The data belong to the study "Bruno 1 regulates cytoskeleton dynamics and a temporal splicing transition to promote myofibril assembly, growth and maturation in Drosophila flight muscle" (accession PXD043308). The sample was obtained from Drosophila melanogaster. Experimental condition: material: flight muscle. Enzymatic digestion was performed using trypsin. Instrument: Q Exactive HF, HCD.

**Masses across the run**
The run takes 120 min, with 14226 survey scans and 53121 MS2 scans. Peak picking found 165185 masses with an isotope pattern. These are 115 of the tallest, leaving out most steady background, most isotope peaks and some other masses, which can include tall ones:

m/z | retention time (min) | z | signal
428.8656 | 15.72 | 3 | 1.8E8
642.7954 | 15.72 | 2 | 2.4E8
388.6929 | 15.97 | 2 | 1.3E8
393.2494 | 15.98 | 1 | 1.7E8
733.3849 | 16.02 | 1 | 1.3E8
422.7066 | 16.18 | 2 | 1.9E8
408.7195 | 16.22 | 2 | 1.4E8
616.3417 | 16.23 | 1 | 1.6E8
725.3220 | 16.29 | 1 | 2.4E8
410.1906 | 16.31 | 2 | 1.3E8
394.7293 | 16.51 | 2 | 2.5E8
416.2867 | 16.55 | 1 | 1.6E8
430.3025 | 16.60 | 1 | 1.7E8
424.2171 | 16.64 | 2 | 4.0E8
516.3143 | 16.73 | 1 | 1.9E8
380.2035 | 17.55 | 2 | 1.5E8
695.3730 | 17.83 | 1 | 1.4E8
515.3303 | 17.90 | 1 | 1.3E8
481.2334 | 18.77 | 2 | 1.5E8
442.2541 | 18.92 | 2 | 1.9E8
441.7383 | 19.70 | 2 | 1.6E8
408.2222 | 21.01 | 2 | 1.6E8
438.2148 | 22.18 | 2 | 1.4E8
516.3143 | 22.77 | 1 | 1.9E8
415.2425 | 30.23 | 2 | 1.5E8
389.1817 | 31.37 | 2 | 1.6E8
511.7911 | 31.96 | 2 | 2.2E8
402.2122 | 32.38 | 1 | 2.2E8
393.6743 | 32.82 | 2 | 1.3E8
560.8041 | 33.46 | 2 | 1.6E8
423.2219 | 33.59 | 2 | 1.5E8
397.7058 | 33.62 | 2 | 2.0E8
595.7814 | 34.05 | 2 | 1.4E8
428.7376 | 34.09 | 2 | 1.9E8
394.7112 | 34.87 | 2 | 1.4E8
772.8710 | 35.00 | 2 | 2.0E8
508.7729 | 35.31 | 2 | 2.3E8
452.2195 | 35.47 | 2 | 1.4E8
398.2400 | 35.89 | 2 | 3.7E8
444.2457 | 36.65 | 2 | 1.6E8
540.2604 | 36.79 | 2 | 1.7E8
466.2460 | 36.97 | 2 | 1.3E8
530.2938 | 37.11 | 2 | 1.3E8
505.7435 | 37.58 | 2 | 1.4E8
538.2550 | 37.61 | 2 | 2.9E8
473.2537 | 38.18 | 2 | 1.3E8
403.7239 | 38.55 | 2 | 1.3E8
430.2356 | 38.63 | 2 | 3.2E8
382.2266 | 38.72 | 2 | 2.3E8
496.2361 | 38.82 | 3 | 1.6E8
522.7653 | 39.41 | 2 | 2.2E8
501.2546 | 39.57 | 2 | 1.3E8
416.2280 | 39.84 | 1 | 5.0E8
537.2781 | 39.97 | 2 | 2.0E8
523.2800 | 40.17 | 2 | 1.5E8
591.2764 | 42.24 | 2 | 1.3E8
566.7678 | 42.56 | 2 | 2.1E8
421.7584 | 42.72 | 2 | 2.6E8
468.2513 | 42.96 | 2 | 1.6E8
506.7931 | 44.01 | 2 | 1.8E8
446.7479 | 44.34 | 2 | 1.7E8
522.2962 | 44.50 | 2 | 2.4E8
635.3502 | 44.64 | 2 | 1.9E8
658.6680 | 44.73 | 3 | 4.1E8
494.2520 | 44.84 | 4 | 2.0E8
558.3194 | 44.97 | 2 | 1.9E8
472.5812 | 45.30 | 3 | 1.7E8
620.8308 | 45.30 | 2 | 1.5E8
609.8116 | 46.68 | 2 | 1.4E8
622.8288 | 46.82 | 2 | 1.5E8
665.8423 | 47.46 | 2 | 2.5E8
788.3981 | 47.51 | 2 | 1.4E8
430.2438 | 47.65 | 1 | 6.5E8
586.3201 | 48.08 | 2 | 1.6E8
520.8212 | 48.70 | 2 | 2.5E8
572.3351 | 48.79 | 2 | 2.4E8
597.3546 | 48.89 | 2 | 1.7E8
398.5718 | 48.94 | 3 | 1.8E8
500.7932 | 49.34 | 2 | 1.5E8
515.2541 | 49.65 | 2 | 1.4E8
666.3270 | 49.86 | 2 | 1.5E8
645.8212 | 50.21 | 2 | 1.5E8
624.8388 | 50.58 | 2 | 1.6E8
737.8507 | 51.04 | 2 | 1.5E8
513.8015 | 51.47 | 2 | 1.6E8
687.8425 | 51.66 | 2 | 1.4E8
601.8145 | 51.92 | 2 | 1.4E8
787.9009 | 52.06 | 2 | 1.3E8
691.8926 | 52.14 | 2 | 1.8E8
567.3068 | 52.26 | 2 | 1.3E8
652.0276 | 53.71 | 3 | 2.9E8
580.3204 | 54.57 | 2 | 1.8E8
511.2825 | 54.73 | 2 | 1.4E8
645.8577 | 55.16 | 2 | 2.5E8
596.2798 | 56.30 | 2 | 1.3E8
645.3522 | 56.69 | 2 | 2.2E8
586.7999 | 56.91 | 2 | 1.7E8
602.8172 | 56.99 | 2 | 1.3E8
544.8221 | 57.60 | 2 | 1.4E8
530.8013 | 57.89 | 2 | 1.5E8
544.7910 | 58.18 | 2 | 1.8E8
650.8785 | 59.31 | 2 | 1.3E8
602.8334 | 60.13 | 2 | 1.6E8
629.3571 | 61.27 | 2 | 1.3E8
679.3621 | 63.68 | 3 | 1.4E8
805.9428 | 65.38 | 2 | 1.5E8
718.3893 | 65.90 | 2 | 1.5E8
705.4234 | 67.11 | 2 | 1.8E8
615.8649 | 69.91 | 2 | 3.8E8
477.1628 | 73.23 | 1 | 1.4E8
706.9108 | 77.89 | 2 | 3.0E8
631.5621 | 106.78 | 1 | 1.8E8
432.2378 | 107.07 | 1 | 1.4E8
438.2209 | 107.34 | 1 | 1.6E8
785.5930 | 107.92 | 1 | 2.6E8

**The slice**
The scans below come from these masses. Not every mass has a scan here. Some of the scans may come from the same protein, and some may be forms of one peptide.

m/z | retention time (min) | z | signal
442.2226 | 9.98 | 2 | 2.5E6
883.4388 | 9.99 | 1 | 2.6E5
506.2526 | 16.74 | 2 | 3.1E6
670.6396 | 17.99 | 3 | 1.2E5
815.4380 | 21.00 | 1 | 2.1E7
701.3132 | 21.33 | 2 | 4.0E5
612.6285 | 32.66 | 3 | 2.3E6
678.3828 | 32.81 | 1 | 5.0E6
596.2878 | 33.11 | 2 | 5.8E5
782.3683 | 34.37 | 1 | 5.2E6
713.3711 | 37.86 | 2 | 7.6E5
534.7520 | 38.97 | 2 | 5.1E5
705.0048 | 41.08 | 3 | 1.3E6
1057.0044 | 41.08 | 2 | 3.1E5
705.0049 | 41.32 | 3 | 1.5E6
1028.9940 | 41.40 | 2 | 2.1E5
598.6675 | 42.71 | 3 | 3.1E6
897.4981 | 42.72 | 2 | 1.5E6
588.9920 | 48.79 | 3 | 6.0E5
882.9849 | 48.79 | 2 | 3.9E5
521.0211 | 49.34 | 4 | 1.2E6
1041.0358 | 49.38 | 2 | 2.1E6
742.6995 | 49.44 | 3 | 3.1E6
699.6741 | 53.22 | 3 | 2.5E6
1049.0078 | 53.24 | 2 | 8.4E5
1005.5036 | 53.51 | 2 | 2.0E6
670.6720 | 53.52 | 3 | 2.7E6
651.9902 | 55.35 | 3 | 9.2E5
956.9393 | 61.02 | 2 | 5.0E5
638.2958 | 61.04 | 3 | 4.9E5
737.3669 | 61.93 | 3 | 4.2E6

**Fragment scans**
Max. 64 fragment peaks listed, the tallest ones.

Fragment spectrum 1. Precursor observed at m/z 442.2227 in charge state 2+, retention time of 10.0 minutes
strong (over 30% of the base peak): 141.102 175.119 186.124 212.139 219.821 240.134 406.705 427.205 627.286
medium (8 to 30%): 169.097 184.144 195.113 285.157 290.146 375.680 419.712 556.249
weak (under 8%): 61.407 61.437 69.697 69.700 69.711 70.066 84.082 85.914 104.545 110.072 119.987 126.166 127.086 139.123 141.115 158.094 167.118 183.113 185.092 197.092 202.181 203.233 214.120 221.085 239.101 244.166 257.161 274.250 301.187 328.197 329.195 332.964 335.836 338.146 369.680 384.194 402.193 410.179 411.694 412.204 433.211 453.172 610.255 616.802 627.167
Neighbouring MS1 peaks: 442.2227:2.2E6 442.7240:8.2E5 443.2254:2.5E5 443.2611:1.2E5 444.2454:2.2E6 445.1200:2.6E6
Best hit: AK[Carbamidomethyl]AEHDR (high)
Ion assignments:
175.119 y1
290.146 y2
427.205 y3
556.249 y4
627.286 y5
406.705 y6++
257.161 b2
328.197 b3
158.094 y1-NH3
410.179 y3-NH3
610.255 y5-NH3
240.134 b2-NH3
338.146 int(AEH)
453.172 int(AEHD)
110.072 Imm-H

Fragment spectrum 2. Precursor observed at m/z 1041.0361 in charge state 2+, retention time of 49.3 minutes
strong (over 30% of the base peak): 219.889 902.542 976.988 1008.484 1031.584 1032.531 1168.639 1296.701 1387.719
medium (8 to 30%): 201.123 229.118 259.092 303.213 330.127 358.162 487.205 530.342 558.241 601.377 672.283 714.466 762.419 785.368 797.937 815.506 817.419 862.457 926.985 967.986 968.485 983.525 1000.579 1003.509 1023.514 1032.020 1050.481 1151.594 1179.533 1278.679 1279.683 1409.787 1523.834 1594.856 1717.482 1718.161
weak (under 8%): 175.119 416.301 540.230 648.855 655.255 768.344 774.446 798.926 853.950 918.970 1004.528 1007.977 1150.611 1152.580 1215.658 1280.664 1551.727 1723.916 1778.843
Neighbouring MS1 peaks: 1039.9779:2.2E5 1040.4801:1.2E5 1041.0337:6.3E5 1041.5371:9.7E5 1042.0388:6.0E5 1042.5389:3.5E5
Best hit: DLEEANIQHESTLANLRK (very high)
Ion assignments:
303.213 y2
416.301 y3
530.342 y4
601.377 y5
714.466 y6
815.506 y7
902.542 y8
1031.584 y9
1168.639 y10
1296.701 y11
648.855 y11++
1409.787 y12
1523.834 y13
762.419 y13++
1594.856 y14
797.937 y14++
1723.916 y15
862.457 y15++
926.985 y16++
983.525 y17++
229.118 b2
358.162 b3
487.205 b4
558.241 b5
672.283 b6
785.368 b7
1050.481 b9
1179.533 b10
1551.727 b14
1778.843 b16
967.986 b17++
1150.611 y10-H2O
1151.594 y10-NH3
1278.679 y11-H2O
1279.683 y11-NH3
853.950 y15-NH3++
540.230 b5-H2O
655.255 b6-NH3
768.344 b7-NH3
201.123 a2
1032.020 prec-H2O++
1032.531 prec-NH3++
259.092 int(EE)
330.127 int(EEA)
968.485 b17++ 13C

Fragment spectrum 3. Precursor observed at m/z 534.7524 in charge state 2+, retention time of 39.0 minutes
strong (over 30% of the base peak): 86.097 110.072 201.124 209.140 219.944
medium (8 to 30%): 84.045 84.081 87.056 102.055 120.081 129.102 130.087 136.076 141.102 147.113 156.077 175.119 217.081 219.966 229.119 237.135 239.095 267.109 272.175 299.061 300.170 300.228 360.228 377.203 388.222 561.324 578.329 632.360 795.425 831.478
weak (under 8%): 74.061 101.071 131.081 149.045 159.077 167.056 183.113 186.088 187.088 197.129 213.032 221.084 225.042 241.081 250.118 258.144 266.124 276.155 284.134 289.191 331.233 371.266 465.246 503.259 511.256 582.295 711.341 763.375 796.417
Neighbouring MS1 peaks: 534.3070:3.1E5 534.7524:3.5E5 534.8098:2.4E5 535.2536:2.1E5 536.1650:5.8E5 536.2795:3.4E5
Relative to scan 2, the neutral mass is about 1012.57 Da lighter. Recurring here: that scan's b2. Shifted by that mass: that scan's y10 to 156.077 (y1 here), y11 to 284.134 (y2 here), y13 to 511.256 (y4 here), y14 to 582.295 (y5 here), y15 to 711.341 (y6 here).
Best hit: DLEEANIQH (high)
Ion assignments:
156.077 y1
284.134 y2
511.256 y4
582.295 y5
711.341 y6
229.119 b2
266.124 y2-H2O
267.109 y2-NH3
201.124 a2
84.045 Imm-E-H2O
86.097 Imm-L/I
87.056 Imm-N
101.071 Imm-Q
102.055 Imm-E
110.072 Imm-H

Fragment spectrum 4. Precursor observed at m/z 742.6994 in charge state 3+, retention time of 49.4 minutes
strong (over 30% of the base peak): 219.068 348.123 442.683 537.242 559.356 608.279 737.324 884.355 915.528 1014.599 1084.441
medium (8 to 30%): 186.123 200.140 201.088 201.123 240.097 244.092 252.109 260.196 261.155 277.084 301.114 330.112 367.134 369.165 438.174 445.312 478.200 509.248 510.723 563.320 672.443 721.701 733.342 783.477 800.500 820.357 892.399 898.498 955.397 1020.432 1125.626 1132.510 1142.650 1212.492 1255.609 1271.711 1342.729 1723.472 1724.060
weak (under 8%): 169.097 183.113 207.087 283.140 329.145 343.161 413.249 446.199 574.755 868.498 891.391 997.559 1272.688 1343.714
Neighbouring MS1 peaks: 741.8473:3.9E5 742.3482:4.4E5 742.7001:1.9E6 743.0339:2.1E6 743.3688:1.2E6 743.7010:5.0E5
Best hit: HNDAVAEM[Oxidation]AEQVDQLNK[Carbamidomethyl]LK (high)
Ion assignments:
260.196 y2
445.312 y3
559.356 y4
672.443 y5
800.500 y6
915.528 y7
1014.599 y8
1142.650 y9
1271.711 y10
1342.729 y11
252.109 b2
367.134 b3
438.174 b4
537.242 b5
608.279 b6
737.324 b7
369.165 b7++
884.355 b8
442.683 b8++
955.397 b9
478.200 b9++
1084.441 b10
1212.492 b11
891.391 b16++
783.477 y6-NH3
898.498 y7-NH3
997.559 y8-NH3
1125.626 y9-NH3
563.320 y9-NH3++
820.357 b8-CH4SO
1020.432 b10-CH4SO
509.248 a5
201.088 int(AE)
244.092 int(DQ)
277.084 int(EM[Oxidation])
301.114 int(NDA)
329.145 int(AEQ)
330.112 int(AEM[Oxidation]-H2O)
343.161 int(QVD)
348.123 int(AEM[Oxidation])
413.249 int(LNK[Carbamidomethyl])

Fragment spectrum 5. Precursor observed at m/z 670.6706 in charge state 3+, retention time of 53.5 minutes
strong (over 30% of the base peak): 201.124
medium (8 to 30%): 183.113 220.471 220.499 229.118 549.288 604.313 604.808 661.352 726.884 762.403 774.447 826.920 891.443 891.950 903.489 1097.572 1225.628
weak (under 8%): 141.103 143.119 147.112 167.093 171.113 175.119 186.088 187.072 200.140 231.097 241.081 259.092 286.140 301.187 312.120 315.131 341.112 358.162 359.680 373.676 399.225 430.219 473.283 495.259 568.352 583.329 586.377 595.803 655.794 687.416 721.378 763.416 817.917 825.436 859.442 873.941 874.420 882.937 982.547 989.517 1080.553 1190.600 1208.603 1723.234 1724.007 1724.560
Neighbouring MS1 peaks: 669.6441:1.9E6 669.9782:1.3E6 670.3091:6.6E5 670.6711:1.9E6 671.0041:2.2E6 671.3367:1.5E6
Against scan 2, the neutral mass is about 71.07 Da lighter. Recurring here: that scan's b2 and b3. Shifted by that mass, divided by the ion's charge: scan 2's y10 to 1097.572 (y9 here), y11 to 1225.628 (y10 here), y13++ to 726.884 (y12++ here), y14++ to 762.403 (y13++ here), y15++ to 826.920 (y14++ here).
Best hit: DLEEANIQH[Carbamidomethyl]ESTLANLR (high)
Ion assignments:
175.119 y1
473.283 y4
687.416 y6
774.447 y7
903.489 y8
1097.572 y9
549.288 y9++
1225.628 y10
726.884 y12++
762.403 y13++
826.920 y14++
891.443 y15++
229.118 b2
358.162 b3
1080.553 y9-NH3
1208.603 y10-NH3
604.313 y10-H2O++
604.808 y10-NH3++
661.352 y11-NH3++
817.917 y14-H2O++
882.937 y15-NH3++
201.124 a2
186.088 int(AN)
231.097 int(EE-CO)
241.081 int(EE-H2O)
259.092 int(EE)
315.131 int(EAN)
891.950 y15++ 13C

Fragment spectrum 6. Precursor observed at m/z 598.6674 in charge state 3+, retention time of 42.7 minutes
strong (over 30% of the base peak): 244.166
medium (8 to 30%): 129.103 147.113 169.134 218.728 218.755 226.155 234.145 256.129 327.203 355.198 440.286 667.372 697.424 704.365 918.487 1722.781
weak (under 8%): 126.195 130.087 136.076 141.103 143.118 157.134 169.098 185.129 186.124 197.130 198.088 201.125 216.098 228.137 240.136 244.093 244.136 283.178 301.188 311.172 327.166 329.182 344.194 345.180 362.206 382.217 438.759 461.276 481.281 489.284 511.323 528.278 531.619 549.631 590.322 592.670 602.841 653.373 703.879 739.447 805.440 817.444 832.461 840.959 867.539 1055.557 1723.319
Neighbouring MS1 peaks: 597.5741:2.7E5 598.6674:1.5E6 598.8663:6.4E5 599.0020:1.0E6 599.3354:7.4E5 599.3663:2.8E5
Best hit: IAK[Carbamidomethyl]QLQHTLNEVQSK (moderate)
Ion assignments:
147.113 y1
234.145 y2
362.206 y3
461.276 y4
590.322 y5
704.365 y6
817.444 y7
918.487 y8
1055.557 y9
528.278 y9++
805.440 y13++
840.959 y14++
185.129 b2
739.447 b6
438.759 b7++
489.284 b8++
602.841 b10++
667.372 b11++
129.103 y1-H2O
130.087 y1-NH3
344.194 y3-H2O
345.180 y3-NH3
703.879 y12-H2O++
481.281 b4-NH3
157.134 a2
592.670 prec-H2O+++
311.172 int(TLN-H2O)
329.182 int(TLN)

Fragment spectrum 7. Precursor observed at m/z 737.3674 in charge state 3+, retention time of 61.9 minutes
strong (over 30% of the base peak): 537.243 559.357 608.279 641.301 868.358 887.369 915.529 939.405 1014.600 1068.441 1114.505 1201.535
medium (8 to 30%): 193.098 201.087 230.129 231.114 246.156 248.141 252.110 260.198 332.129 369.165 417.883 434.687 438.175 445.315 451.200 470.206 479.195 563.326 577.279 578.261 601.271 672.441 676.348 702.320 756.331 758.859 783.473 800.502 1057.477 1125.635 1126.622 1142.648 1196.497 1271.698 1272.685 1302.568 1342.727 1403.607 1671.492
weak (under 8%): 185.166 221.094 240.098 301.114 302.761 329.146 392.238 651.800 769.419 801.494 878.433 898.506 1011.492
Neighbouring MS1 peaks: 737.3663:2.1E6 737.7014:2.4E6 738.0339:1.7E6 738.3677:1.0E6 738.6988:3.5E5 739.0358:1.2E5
Compared with scan 4, this peptide measures about 16.00 Da lighter. Shared peaks include scan 4's y4, y5, y6, y7, y8, y9, y10 and y11. Shifted by that mass, divided by the ion's charge: that scan's b8 to 868.358, b8++ to 434.687, b9 to 939.405, b9++ to 470.206, b10 to 1068.441.
Best hit: HNDAVAEMAEQVDQLNK[Carbamidomethyl]LK (high)
Ion assignments:
260.198 y2
445.315 y3
559.357 y4
672.441 y5
800.502 y6
915.529 y7
1014.600 y8
1142.648 y9
1271.698 y10
1342.727 y11
252.110 b2
438.175 b4
537.243 b5
608.279 b6
369.165 b7++
868.358 b8
434.687 b8++
939.405 b9
470.206 b9++
1068.441 b10
1196.497 b11
783.473 y6-NH3
392.238 y6-NH3++
898.506 y7-NH3
1125.635 y9-NH3
563.326 y9-NH3++
201.087 int(AE)
301.114 int(NDA)
329.146 int(AEQ)
332.129 int(AEM)

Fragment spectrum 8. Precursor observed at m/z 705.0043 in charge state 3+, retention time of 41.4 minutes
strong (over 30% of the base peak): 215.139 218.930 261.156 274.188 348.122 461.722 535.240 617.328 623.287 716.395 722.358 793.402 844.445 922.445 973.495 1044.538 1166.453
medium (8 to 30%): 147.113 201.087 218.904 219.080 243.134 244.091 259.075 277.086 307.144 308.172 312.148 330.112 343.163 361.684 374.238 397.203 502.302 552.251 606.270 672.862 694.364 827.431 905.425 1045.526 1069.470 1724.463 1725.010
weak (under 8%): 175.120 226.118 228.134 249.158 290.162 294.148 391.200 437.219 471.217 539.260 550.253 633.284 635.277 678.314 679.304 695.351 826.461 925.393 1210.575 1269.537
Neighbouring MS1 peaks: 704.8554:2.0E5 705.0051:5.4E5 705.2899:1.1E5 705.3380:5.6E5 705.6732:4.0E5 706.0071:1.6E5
Best hit: [Carbamidomethyl]-KHNDAVAEM[Oxidation]AEQVDQLNK (low); or K[Carbamidomethyl]HNDAVAEM[Oxidation]AEQVDQLNK (very low); or KH[Carbamidomethyl]NDAVAEM[Oxidation]AEQVDQLNK (very low)
These differ only in where the modification sits.
Ion assignments under the best match:
147.113 y1
261.156 y2
374.238 y3
502.302 y4
617.328 y5
716.395 y6
844.445 y7
973.495 y8
1044.538 y9
437.219 b3
552.251 b4
623.287 b5
312.148 b5++
722.358 b6
361.684 b6++
793.402 b7
397.203 b7++
922.445 b8
461.722 b8++
1069.470 b9
535.240 b9++
1269.537 b11
635.277 b11++
827.431 y7-NH3
606.270 b5-NH3
905.425 b8-NH3
694.364 a6
201.087 int(AE)
219.080 int(M[Oxidation]A)
228.134 int(QV)
244.091 int(DQ)
259.075 int(EM[Oxidation]-H2O)
277.086 int(EM[Oxidation])
330.112 int(AEM[Oxidation]-H2O)
343.163 int(QVD)
348.122 int(AEM[Oxidation])
471.217 int(QVDQ)

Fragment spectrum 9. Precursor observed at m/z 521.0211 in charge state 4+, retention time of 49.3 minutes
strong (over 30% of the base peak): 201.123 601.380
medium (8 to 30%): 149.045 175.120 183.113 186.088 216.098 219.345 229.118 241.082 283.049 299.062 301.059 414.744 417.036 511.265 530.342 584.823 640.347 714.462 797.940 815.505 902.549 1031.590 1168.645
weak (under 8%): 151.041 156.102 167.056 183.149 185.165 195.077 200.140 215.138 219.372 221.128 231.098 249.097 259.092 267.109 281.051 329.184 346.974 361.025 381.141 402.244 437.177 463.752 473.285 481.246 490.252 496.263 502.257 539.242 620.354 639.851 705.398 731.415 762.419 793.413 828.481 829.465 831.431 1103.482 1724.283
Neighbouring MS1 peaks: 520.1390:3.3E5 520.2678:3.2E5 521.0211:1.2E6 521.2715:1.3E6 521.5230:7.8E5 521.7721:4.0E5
The same neutral mass as scan 2, at another charge and at about the same time. Recurring here: that scan's y5, y6, y7, y8, y9, y10, y13++ and y14++.
Best hit: DLEEANIQHESTLANLRK (very high)
Ion assignments:
530.342 y4
601.380 y5
714.462 y6
815.505 y7
902.549 y8
1031.590 y9
1168.645 y10
584.823 y10++
705.398 y12++
762.419 y13++
797.940 y14++
229.118 b2
200.140 y3-NH3++
639.851 y11-H2O++
640.347 y11-NH3++
201.123 a2
186.088 int(AN)
215.138 int(TL)
231.098 int(EE-CO)
241.082 int(EE-H2O)
249.097 int(HE-H2O)
259.092 int(EE)
267.109 int(HE)

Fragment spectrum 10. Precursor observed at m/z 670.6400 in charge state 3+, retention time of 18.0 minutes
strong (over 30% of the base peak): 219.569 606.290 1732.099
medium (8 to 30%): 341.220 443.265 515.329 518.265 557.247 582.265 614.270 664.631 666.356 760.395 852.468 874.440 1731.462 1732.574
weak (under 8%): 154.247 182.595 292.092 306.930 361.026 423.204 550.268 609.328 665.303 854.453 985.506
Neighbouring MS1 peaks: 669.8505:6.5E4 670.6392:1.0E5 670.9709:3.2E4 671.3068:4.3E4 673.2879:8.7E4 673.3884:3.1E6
Best hit: AEHDRQTC[Carbamidomethyl]HNELNQTR isolated at M+1 (low)
Ion assignments:
518.265 y4
760.395 y6
874.440 y7
664.631 prec-NH3+++

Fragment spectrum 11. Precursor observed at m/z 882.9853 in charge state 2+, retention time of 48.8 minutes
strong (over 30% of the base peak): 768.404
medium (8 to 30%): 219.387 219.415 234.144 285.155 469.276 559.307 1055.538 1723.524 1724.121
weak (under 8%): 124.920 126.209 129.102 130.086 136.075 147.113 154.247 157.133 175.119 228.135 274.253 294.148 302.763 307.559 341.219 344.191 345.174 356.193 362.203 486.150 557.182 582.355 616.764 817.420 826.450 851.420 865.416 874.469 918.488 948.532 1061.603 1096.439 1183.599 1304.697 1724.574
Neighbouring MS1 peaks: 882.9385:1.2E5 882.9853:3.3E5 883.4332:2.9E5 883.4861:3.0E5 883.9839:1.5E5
Best hit: IAK[Formyl]QLQHTLNEVQSK (high); or [Formyl]-IAKQLQHTLNEVQSK (very low)
These differ only in where the modification sits.
Ion assignments under the best match:
147.113 y1
234.144 y2
362.203 y3
918.488 y8
1055.538 y9
1183.599 y10
826.450 y14++
341.219 b3
469.276 b4
582.355 b5
948.532 b8
1061.603 b9
1304.697 b11
129.102 y1-H2O
130.086 y1-NH3
344.191 y3-H2O
345.174 y3-NH3
817.420 y14-H2O++
157.133 a2
874.469 prec-NH3++
356.193 int(AK[Formyl]Q)

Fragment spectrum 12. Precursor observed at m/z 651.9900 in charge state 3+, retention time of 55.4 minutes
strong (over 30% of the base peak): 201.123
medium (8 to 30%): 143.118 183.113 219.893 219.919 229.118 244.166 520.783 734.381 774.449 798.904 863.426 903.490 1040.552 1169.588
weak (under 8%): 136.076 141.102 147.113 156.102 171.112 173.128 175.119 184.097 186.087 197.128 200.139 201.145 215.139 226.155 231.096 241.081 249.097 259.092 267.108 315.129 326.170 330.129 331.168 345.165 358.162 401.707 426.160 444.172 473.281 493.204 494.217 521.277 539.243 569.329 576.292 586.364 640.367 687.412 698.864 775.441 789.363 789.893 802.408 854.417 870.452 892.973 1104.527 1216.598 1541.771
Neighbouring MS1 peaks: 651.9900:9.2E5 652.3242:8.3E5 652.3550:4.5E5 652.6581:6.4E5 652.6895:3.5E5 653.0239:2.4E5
Against scan 5, the neutral mass is about 56.04 Da lighter. Shared peaks include that scan's b2, b3, y1, y4, y6, y7 and y8. Moved by the same mass, divided by the ion's charge: scan 5's y10 to 1169.588, y12++ to 698.864, y13++ to 734.381, y14++ to 798.904, y15++ to 863.426.
Best hit: DLEEANIQ[Deamidated]HESTLANLR (moderate); or DLEEAN[Deamidated]IQHESTLANLR (very low)
These differ only in where the modification sits.
Ion assignments under the best match:
175.119 y1
473.281 y4
586.364 y5
687.412 y6
774.449 y7
903.490 y8
1040.552 y9
520.783 y9++
1169.588 y10
698.864 y12++
734.381 y13++
798.904 y14++
863.426 y15++
229.118 b2
358.162 b3
576.292 y10-H2O++
789.893 y14-H2O++
854.417 y15-H2O++
201.123 a2
186.087 int(AN)
197.128 int(TL-H2O)
215.139 int(TL)
231.096 int(EE-CO)
241.081 int(EE-H2O)
259.092 int(EE)
267.108 int(Q[Deamidated]H)
315.129 int(EAN)
330.129 int(EEA)
444.172 int(EEAN)

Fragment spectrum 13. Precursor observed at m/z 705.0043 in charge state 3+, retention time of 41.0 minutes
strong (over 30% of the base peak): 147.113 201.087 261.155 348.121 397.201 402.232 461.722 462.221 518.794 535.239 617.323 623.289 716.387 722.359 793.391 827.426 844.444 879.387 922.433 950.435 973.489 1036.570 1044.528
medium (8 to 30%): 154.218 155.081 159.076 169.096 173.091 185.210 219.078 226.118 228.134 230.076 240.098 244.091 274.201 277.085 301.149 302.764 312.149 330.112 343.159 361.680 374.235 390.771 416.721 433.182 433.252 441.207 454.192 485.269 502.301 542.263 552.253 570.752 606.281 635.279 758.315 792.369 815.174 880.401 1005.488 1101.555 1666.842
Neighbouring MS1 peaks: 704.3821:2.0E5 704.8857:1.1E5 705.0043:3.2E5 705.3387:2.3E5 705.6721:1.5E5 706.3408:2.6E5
Best hit: [Carbamidomethyl]-KHNDAVAEM[Oxidation]AEQVDQLNK (low); or K[Carbamidomethyl]HNDAVAEM[Oxidation]AEQVDQLNK (very low)
These differ only in where the modification sits.
Ion assignments under the best match:
147.113 y1
261.155 y2
374.235 y3
502.301 y4
617.323 y5
716.387 y6
844.444 y7
973.489 y8
1044.528 y9
552.253 b4
623.289 b5
312.149 b5++
722.359 b6
361.680 b6++
793.391 b7
397.201 b7++
922.433 b8
461.722 b8++
535.239 b9++
570.752 b10++
635.279 b11++
485.269 y4-NH3
827.426 y7-NH3
173.091 int(AE-CO)
201.087 int(AE)
219.078 int(M[Oxidation]A)
228.134 int(QV)
230.076 int(ND)
244.091 int(DQ)
277.085 int(EM[Oxidation])
330.112 int(AEM[Oxidation]-H2O)
343.159 int(QVD)
348.121 int(AEM[Oxidation])
462.221 b8++ 13C

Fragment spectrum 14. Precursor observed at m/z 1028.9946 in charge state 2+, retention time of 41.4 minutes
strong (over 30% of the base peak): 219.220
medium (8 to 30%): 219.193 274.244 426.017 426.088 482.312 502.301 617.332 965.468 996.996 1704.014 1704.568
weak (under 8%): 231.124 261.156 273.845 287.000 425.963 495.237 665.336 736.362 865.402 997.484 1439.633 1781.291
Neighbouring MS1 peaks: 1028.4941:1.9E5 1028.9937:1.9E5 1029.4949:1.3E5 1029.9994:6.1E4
Best hit: KHNDAVAEM[Oxidation]AEQVDQLNK isolated at M+1 (high)
Ion assignments:
261.156 y2
502.301 y4
617.332 y5
495.237 b4
665.336 b6
736.362 b7
865.402 b8
1439.633 b13

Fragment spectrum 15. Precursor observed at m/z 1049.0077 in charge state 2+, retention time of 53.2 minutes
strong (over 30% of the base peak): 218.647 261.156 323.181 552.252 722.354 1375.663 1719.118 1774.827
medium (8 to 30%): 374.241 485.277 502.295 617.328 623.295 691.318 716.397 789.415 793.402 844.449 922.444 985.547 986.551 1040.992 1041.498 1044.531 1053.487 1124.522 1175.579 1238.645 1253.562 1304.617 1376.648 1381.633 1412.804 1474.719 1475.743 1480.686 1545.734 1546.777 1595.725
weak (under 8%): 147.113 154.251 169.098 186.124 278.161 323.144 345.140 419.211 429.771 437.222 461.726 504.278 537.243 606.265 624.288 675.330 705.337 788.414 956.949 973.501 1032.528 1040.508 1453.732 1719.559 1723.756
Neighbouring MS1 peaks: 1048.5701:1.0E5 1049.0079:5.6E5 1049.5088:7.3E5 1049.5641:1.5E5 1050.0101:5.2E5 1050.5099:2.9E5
Best hit: [Carbamidomethyl]-KHNDAVAEMAEQVDQLNK (moderate); or K[Carbamidomethyl]HNDAVAEMAEQVDQLNK (very low)
These differ only in where the modification sits.
Ion assignments under the best match:
147.113 y1
261.156 y2
374.241 y3
502.295 y4
617.328 y5
716.397 y6
844.449 y7
973.501 y8
1044.531 y9
1175.579 y10
1304.617 y11
1375.663 y12
1474.719 y13
1545.734 y14
1774.827 y16
186.124 b1
323.181 b2
437.222 b3
552.252 b4
623.295 b5
722.354 b6
793.402 b7
922.444 b8
1053.487 b9
1124.522 b10
1253.562 b11
1381.633 b12
691.318 b12++
1480.686 b13
1595.725 b14
1723.756 b15
485.277 y4-NH3
419.211 b3-H2O
606.265 b5-NH3
705.337 b6-NH3
1040.508 prec-NH3++

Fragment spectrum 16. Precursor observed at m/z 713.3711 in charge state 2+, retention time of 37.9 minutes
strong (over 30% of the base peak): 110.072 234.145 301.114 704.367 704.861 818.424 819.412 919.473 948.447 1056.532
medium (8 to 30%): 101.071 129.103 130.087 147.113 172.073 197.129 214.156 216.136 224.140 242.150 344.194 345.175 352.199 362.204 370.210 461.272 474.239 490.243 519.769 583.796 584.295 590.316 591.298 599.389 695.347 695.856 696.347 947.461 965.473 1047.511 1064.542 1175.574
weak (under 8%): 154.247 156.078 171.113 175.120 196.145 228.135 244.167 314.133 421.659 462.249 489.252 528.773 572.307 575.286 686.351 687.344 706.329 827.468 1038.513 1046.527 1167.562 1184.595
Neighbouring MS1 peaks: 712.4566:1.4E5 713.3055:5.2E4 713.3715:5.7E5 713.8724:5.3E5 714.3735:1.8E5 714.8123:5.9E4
Relative to scan 11, the neutral mass is about 339.23 Da lighter. Shared peaks include scan 11's y1, y2 and y3. Moved by the same mass: that scan's b11 to 965.473 (b8 here).
Best hit: QLQHTLN[Deamidated]EVQSK (moderate)
Ion assignments:
147.113 y1
234.145 y2
362.204 y3
461.272 y4
590.316 y5
818.424 y7
919.473 y8
1056.532 y9
528.773 y9++
1184.595 y10
242.150 b2
370.210 b3
965.473 b8
1064.542 b9
129.103 y1-H2O
130.087 y1-NH3
216.136 y2-H2O
344.194 y3-H2O
345.175 y3-NH3
572.307 y5-H2O
1038.513 y9-H2O
519.769 y9-H2O++
1167.562 y10-NH3
583.796 y10-H2O++
584.295 y10-NH3++
224.140 b2-H2O
352.199 b3-H2O
489.252 b4-H2O
490.243 b4-NH3
591.298 b5-NH3
819.412 b7-NH3
947.461 b8-H2O
948.447 b8-NH3
474.239 b8-H2O++
1046.527 b9-H2O
1047.511 b9-NH3
1175.574 b10-NH3
101.071 a1
214.156 a2
704.367 prec-H2O++
704.861 prec-NH3++
228.135 int(VQ)
110.072 Imm-H

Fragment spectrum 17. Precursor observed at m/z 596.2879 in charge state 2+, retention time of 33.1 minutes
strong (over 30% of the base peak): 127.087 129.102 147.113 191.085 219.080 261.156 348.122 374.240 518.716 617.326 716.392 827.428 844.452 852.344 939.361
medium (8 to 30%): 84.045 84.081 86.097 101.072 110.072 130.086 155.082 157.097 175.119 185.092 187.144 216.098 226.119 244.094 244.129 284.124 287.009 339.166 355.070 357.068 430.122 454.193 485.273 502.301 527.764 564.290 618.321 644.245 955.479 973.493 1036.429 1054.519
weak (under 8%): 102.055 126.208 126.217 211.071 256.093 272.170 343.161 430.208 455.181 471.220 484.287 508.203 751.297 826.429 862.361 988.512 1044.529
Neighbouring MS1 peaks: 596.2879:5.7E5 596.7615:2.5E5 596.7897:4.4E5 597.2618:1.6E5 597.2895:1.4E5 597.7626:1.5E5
Best hit: M[Oxidation]AEQVDQLNK (very high)
Ion assignments:
147.113 y1
261.156 y2
374.240 y3
502.301 y4
617.326 y5
716.392 y6
844.452 y7
973.493 y8
1044.529 y9
219.080 b2
348.122 b3
129.102 y1-H2O
130.086 y1-NH3
244.129 y2-NH3
484.287 y4-H2O
485.273 y4-NH3
827.428 y7-NH3
955.479 y8-H2O
155.082 b2-CH4SO
284.124 b3-CH4SO
191.085 a2
564.290 prec-CH4SO++
216.098 int(DQ-CO)
244.094 int(DQ)
343.161 int(QVD)
471.220 int(QVDQ)
84.045 Imm-E-H2O
84.081 Imm-K-NH3
86.097 Imm-L/I
101.072 Imm-Q
102.055 Imm-E

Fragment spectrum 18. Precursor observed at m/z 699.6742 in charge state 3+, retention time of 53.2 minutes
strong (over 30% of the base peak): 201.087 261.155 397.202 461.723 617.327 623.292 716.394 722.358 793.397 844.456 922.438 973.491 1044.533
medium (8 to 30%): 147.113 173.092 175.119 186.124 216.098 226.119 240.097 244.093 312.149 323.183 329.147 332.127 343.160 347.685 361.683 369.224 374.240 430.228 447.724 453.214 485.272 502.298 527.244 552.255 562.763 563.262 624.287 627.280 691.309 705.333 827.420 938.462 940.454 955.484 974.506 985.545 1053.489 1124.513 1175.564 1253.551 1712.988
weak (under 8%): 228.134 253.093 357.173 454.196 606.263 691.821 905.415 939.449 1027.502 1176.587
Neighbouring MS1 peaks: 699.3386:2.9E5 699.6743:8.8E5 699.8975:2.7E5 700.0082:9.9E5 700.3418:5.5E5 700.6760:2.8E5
Relative to scan 17, this peptide measures about 905.44 Da heavier. The peaks in common include scan 17's y2, y3, y4, y5, y6, y7, y8 and y9. Shifted by that mass: scan 17's b2 to 1124.513 (b10 here), b3 to 1253.551 (b11 here).
Best hit: [Carbamidomethyl]-KHNDAVAEMAEQVDQLNK (moderate); or K[Carbamidomethyl]HNDAVAEMAEQVDQLNK (very low)
These differ only in where the modification sits.
Ion assignments under the best match:
147.113 y1
261.155 y2
374.240 y3
502.298 y4
617.327 y5
716.394 y6
844.456 y7
973.491 y8
1044.533 y9
1175.564 y10
186.124 b1
323.183 b2
552.255 b4
623.292 b5
312.149 b5++
722.358 b6
361.683 b6++
793.397 b7
397.202 b7++
922.438 b8
461.723 b8++
1053.489 b9
527.244 b9++
1124.513 b10
562.763 b10++
1253.551 b11
627.280 b11++
691.309 b12++
485.272 y4-NH3
827.420 y7-NH3
955.484 y8-H2O
1027.502 y9-NH3
606.263 b5-NH3
705.333 b6-NH3
905.415 b8-NH3
453.214 b8-NH3++
173.092 int(AE-CO)
201.087 int(AE)
216.098 int(DQ-CO)
228.134 int(QV)
244.093 int(DQ)
329.147 int(AEQ)
332.127 int(AEM)
343.160 int(QVD)
563.262 b10++ 13C

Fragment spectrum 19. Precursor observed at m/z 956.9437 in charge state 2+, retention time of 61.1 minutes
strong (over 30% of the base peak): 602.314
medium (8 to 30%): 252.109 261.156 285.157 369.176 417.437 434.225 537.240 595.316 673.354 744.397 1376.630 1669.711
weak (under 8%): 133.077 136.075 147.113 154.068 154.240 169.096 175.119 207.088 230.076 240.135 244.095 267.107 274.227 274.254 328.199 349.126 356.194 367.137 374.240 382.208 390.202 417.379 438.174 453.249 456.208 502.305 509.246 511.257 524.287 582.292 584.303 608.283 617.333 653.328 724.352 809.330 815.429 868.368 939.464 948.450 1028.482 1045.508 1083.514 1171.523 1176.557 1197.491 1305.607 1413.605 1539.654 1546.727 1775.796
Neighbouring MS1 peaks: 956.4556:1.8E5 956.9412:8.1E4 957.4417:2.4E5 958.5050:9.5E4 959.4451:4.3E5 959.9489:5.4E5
Relative to scan 7, this peptide measures about 297.21 Da lighter. Recurring here: scan 7's b2, b4, b5, b6 and b8. Shifted by that mass: that scan's y11 to 1045.508 (y9 here).
Best hit: HNDAVAEMAEQ[Deamidated]VDQLNK (high)
Ion assignments:
147.113 y1
261.156 y2
374.240 y3
502.305 y4
617.333 y5
1045.508 y9
1176.557 y10
1305.607 y11
1376.630 y12
1546.727 y14
1775.796 y16
252.109 b2
367.137 b3
438.174 b4
537.240 b5
608.283 b6
868.368 b8
1197.491 b11
1539.654 b14
1028.482 y9-NH3
349.126 b3-H2O
509.246 a5
356.194 int(QLN)

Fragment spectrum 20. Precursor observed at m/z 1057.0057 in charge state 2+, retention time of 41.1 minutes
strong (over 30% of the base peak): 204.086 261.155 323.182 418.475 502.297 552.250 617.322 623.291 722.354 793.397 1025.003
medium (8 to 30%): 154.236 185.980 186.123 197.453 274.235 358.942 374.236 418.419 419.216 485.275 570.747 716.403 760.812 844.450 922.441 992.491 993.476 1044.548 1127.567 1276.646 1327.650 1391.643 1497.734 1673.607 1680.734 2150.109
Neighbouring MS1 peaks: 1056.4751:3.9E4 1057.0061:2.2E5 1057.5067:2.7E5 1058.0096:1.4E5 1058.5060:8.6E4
Compared with scan 17, this peptide measures about 921.44 Da heavier. Recurring here: that scan's y2, y3, y4, y5, y6, y7 and y9.
Best hit: [Carbamidomethyl]-KHNDAVAEM[Oxidation]AEQVDQLNK (moderate); or K[Carbamidomethyl]HNDAVAEM[Oxidation]AEQVDQLNK (very low)
These differ only in where the modification sits.
Ion assignments under the best match:
261.155 y2
374.236 y3
502.297 y4
617.322 y5
716.403 y6
844.450 y7
1044.548 y9
1391.643 y12
186.123 b1
323.182 b2
552.250 b4
623.291 b5
722.354 b6
793.397 b7
922.441 b8
570.747 b10++
485.275 y4-NH3
1127.567 y10-CH4SO
1327.650 y12-CH4SO
419.216 b3-H2O
1025.003 prec-CH4SO++

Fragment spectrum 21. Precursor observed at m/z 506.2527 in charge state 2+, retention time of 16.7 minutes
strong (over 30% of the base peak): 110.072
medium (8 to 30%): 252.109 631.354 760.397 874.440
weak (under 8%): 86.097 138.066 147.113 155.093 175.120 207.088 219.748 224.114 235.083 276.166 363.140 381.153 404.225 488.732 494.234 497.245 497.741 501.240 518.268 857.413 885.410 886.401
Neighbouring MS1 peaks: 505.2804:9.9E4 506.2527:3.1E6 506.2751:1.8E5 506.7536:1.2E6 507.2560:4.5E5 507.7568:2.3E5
Best hit: HNELNQTR (very high)
Ion assignments:
175.120 y1
276.166 y2
404.225 y3
518.268 y4
631.354 y5
760.397 y6
874.440 y7
252.109 b2
381.153 b3
494.234 b4
501.240 y4-NH3
857.413 y7-NH3
235.083 b2-NH3
363.140 b3-H2O
224.114 a2
497.245 prec-H2O++
497.741 prec-NH3++
86.097 Imm-L/I
110.072 Imm-H

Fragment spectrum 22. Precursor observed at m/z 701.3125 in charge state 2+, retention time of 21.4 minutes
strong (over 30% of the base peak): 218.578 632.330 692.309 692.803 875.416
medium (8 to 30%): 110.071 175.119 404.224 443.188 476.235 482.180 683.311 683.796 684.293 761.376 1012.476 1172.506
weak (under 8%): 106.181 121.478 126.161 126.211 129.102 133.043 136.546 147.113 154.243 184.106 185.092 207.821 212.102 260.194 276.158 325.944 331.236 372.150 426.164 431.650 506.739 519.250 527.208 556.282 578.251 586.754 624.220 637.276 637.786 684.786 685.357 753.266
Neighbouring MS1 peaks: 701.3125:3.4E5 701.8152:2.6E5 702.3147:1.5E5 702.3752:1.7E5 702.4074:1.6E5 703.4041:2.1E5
Best hit: QTC[Carbamidomethyl]HNELN[Deamidated]QTR (high)
Ion assignments:
175.119 y1
404.224 y3
519.250 y4
632.330 y5
761.376 y6
875.416 y7
1012.476 y8
506.739 y8++
1172.506 y9
586.754 y9++
637.276 y10++
527.208 b4
578.251 y9-NH3++
212.102 b2-H2O
624.220 b5-NH3
753.266 b6-NH3
692.309 prec-H2O++
692.803 prec-NH3++
110.071 Imm-H
133.043 Imm-C(cam)

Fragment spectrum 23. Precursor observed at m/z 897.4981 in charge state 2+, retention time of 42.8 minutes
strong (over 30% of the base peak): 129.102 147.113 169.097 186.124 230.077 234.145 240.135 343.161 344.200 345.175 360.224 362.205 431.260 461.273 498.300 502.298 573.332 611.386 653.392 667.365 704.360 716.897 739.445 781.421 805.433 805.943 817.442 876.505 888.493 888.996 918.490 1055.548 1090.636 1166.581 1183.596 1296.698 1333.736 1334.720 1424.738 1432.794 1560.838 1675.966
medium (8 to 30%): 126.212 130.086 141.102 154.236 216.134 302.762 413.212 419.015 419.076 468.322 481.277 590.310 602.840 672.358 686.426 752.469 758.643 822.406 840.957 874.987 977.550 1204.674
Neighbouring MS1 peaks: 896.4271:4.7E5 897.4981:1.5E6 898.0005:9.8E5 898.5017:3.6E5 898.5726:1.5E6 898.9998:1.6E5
Against scan 11, the neutral mass is about 29.03 Da heavier. Shared peaks include scan 11's y1, y2, y3, y8, y9 and y10. Shifted by that mass: that scan's b4 to 498.300, b5 to 611.386, b8 to 977.550, b9 to 1090.636, b11 to 1333.736.
Best hit: IAK[Carbamidomethyl]QLQHTLNEVQSK (high)
Ion assignments:
147.113 y1
234.145 y2
362.205 y3
461.273 y4
590.310 y5
704.360 y6
817.442 y7
918.490 y8
1055.548 y9
1183.596 y10
1296.698 y11
1424.738 y12
805.433 y13++
840.957 y14++
498.300 b4
611.386 b5
739.445 b6
876.505 b7
977.550 b8
1090.636 b9
1204.674 b10
602.840 b10++
1333.736 b11
667.365 b11++
1432.794 b12
716.897 b12++
1560.838 b13
129.102 y1-H2O
130.086 y1-NH3
216.134 y2-H2O
344.200 y3-H2O
345.175 y3-NH3
1166.581 y10-NH3
481.277 b4-NH3
888.493 prec-H2O++
888.996 prec-NH3++
343.161 int(NEV)

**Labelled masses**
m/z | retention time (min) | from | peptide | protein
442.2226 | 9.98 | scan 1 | AK[Carbamidomethyl]AEHDR | Mhc
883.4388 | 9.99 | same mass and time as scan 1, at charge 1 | AK[Carbamidomethyl]AEHDR | Mhc
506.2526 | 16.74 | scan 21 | HNELNQTR | Mhc
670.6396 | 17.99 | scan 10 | AEHDRQTC[Carbamidomethyl]HNELNQTR isolated at M+1 (uncertain) | Mhc, if the peptide is right
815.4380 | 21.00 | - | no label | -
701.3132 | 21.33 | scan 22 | QTC[Carbamidomethyl]HNELN[Deamidated]QTR | Mhc
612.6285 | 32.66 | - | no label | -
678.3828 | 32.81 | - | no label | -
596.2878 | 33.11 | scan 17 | M[Oxidation]AEQVDQLNK | Mhc
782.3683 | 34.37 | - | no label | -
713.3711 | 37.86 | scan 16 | QLQHTLN[Deamidated]EVQSK (uncertain) | Mhc, if the peptide is right
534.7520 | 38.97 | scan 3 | DLEEANIQH | Mhc
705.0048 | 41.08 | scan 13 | [Carbamidomethyl]-KHNDAVAEM[Oxidation]AEQVDQLNK (uncertain) | Mhc, if the peptide is right
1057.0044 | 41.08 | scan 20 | [Carbamidomethyl]-KHNDAVAEM[Oxidation]AEQVDQLNK (site uncertain) | Mhc
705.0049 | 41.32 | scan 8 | [Carbamidomethyl]-KHNDAVAEM[Oxidation]AEQVDQLNK (uncertain) | Mhc, if the peptide is right
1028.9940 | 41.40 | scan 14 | KHNDAVAEM[Oxidation]AEQVDQLNK isolated at M+1 | Mhc
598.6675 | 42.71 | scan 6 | IAK[Carbamidomethyl]QLQHTLNEVQSK (uncertain) | Mhc, if the peptide is right
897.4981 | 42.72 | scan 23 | IAK[Carbamidomethyl]QLQHTLNEVQSK | Mhc
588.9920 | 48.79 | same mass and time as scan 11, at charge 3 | IAK[Formyl]QLQHTLNEVQSK (site uncertain) | Mhc
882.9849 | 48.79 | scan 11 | IAK[Formyl]QLQHTLNEVQSK (site uncertain) | Mhc
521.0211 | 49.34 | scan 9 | DLEEANIQHESTLANLRK | Mhc
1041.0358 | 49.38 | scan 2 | DLEEANIQHESTLANLRK | Mhc
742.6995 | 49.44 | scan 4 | HNDAVAEM[Oxidation]AEQVDQLNK[Carbamidomethyl]LK | Mhc
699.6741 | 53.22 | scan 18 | [Carbamidomethyl]-KHNDAVAEMAEQVDQLNK (site uncertain) | Mhc
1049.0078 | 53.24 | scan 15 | [Carbamidomethyl]-KHNDAVAEMAEQVDQLNK (site uncertain) | Mhc
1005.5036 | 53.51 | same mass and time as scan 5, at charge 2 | DLEEANIQH[Carbamidomethyl]ESTLANLR | Mhc
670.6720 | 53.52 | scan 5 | DLEEANIQH[Carbamidomethyl]ESTLANLR | Mhc
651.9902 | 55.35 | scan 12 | DLEEANIQ[Deamidated]HESTLANLR (site uncertain) | Mhc
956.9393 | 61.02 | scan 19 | HNDAVAEMAEQ[Deamidated]VDQLNK | Mhc
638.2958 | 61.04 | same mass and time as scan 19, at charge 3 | HNDAVAEMAEQ[Deamidated]VDQLNK | Mhc
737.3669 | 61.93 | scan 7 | HNDAVAEMAEQVDQLNK[Carbamidomethyl]LK | Mhc

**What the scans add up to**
- Scans 1, 2, 3, 4, 5, 7, 9, 11, 12, 14, 15, 17, 18, 19, 20, 21, 22 and 23: 11 peptides of Myosin heavy chain, muscle (Mhc, P05661). These scans cover residues 1176-1231 and 1247-1261 of its 1962 residues. Scans 6, 8, 10, 13 and 16 may belong here too.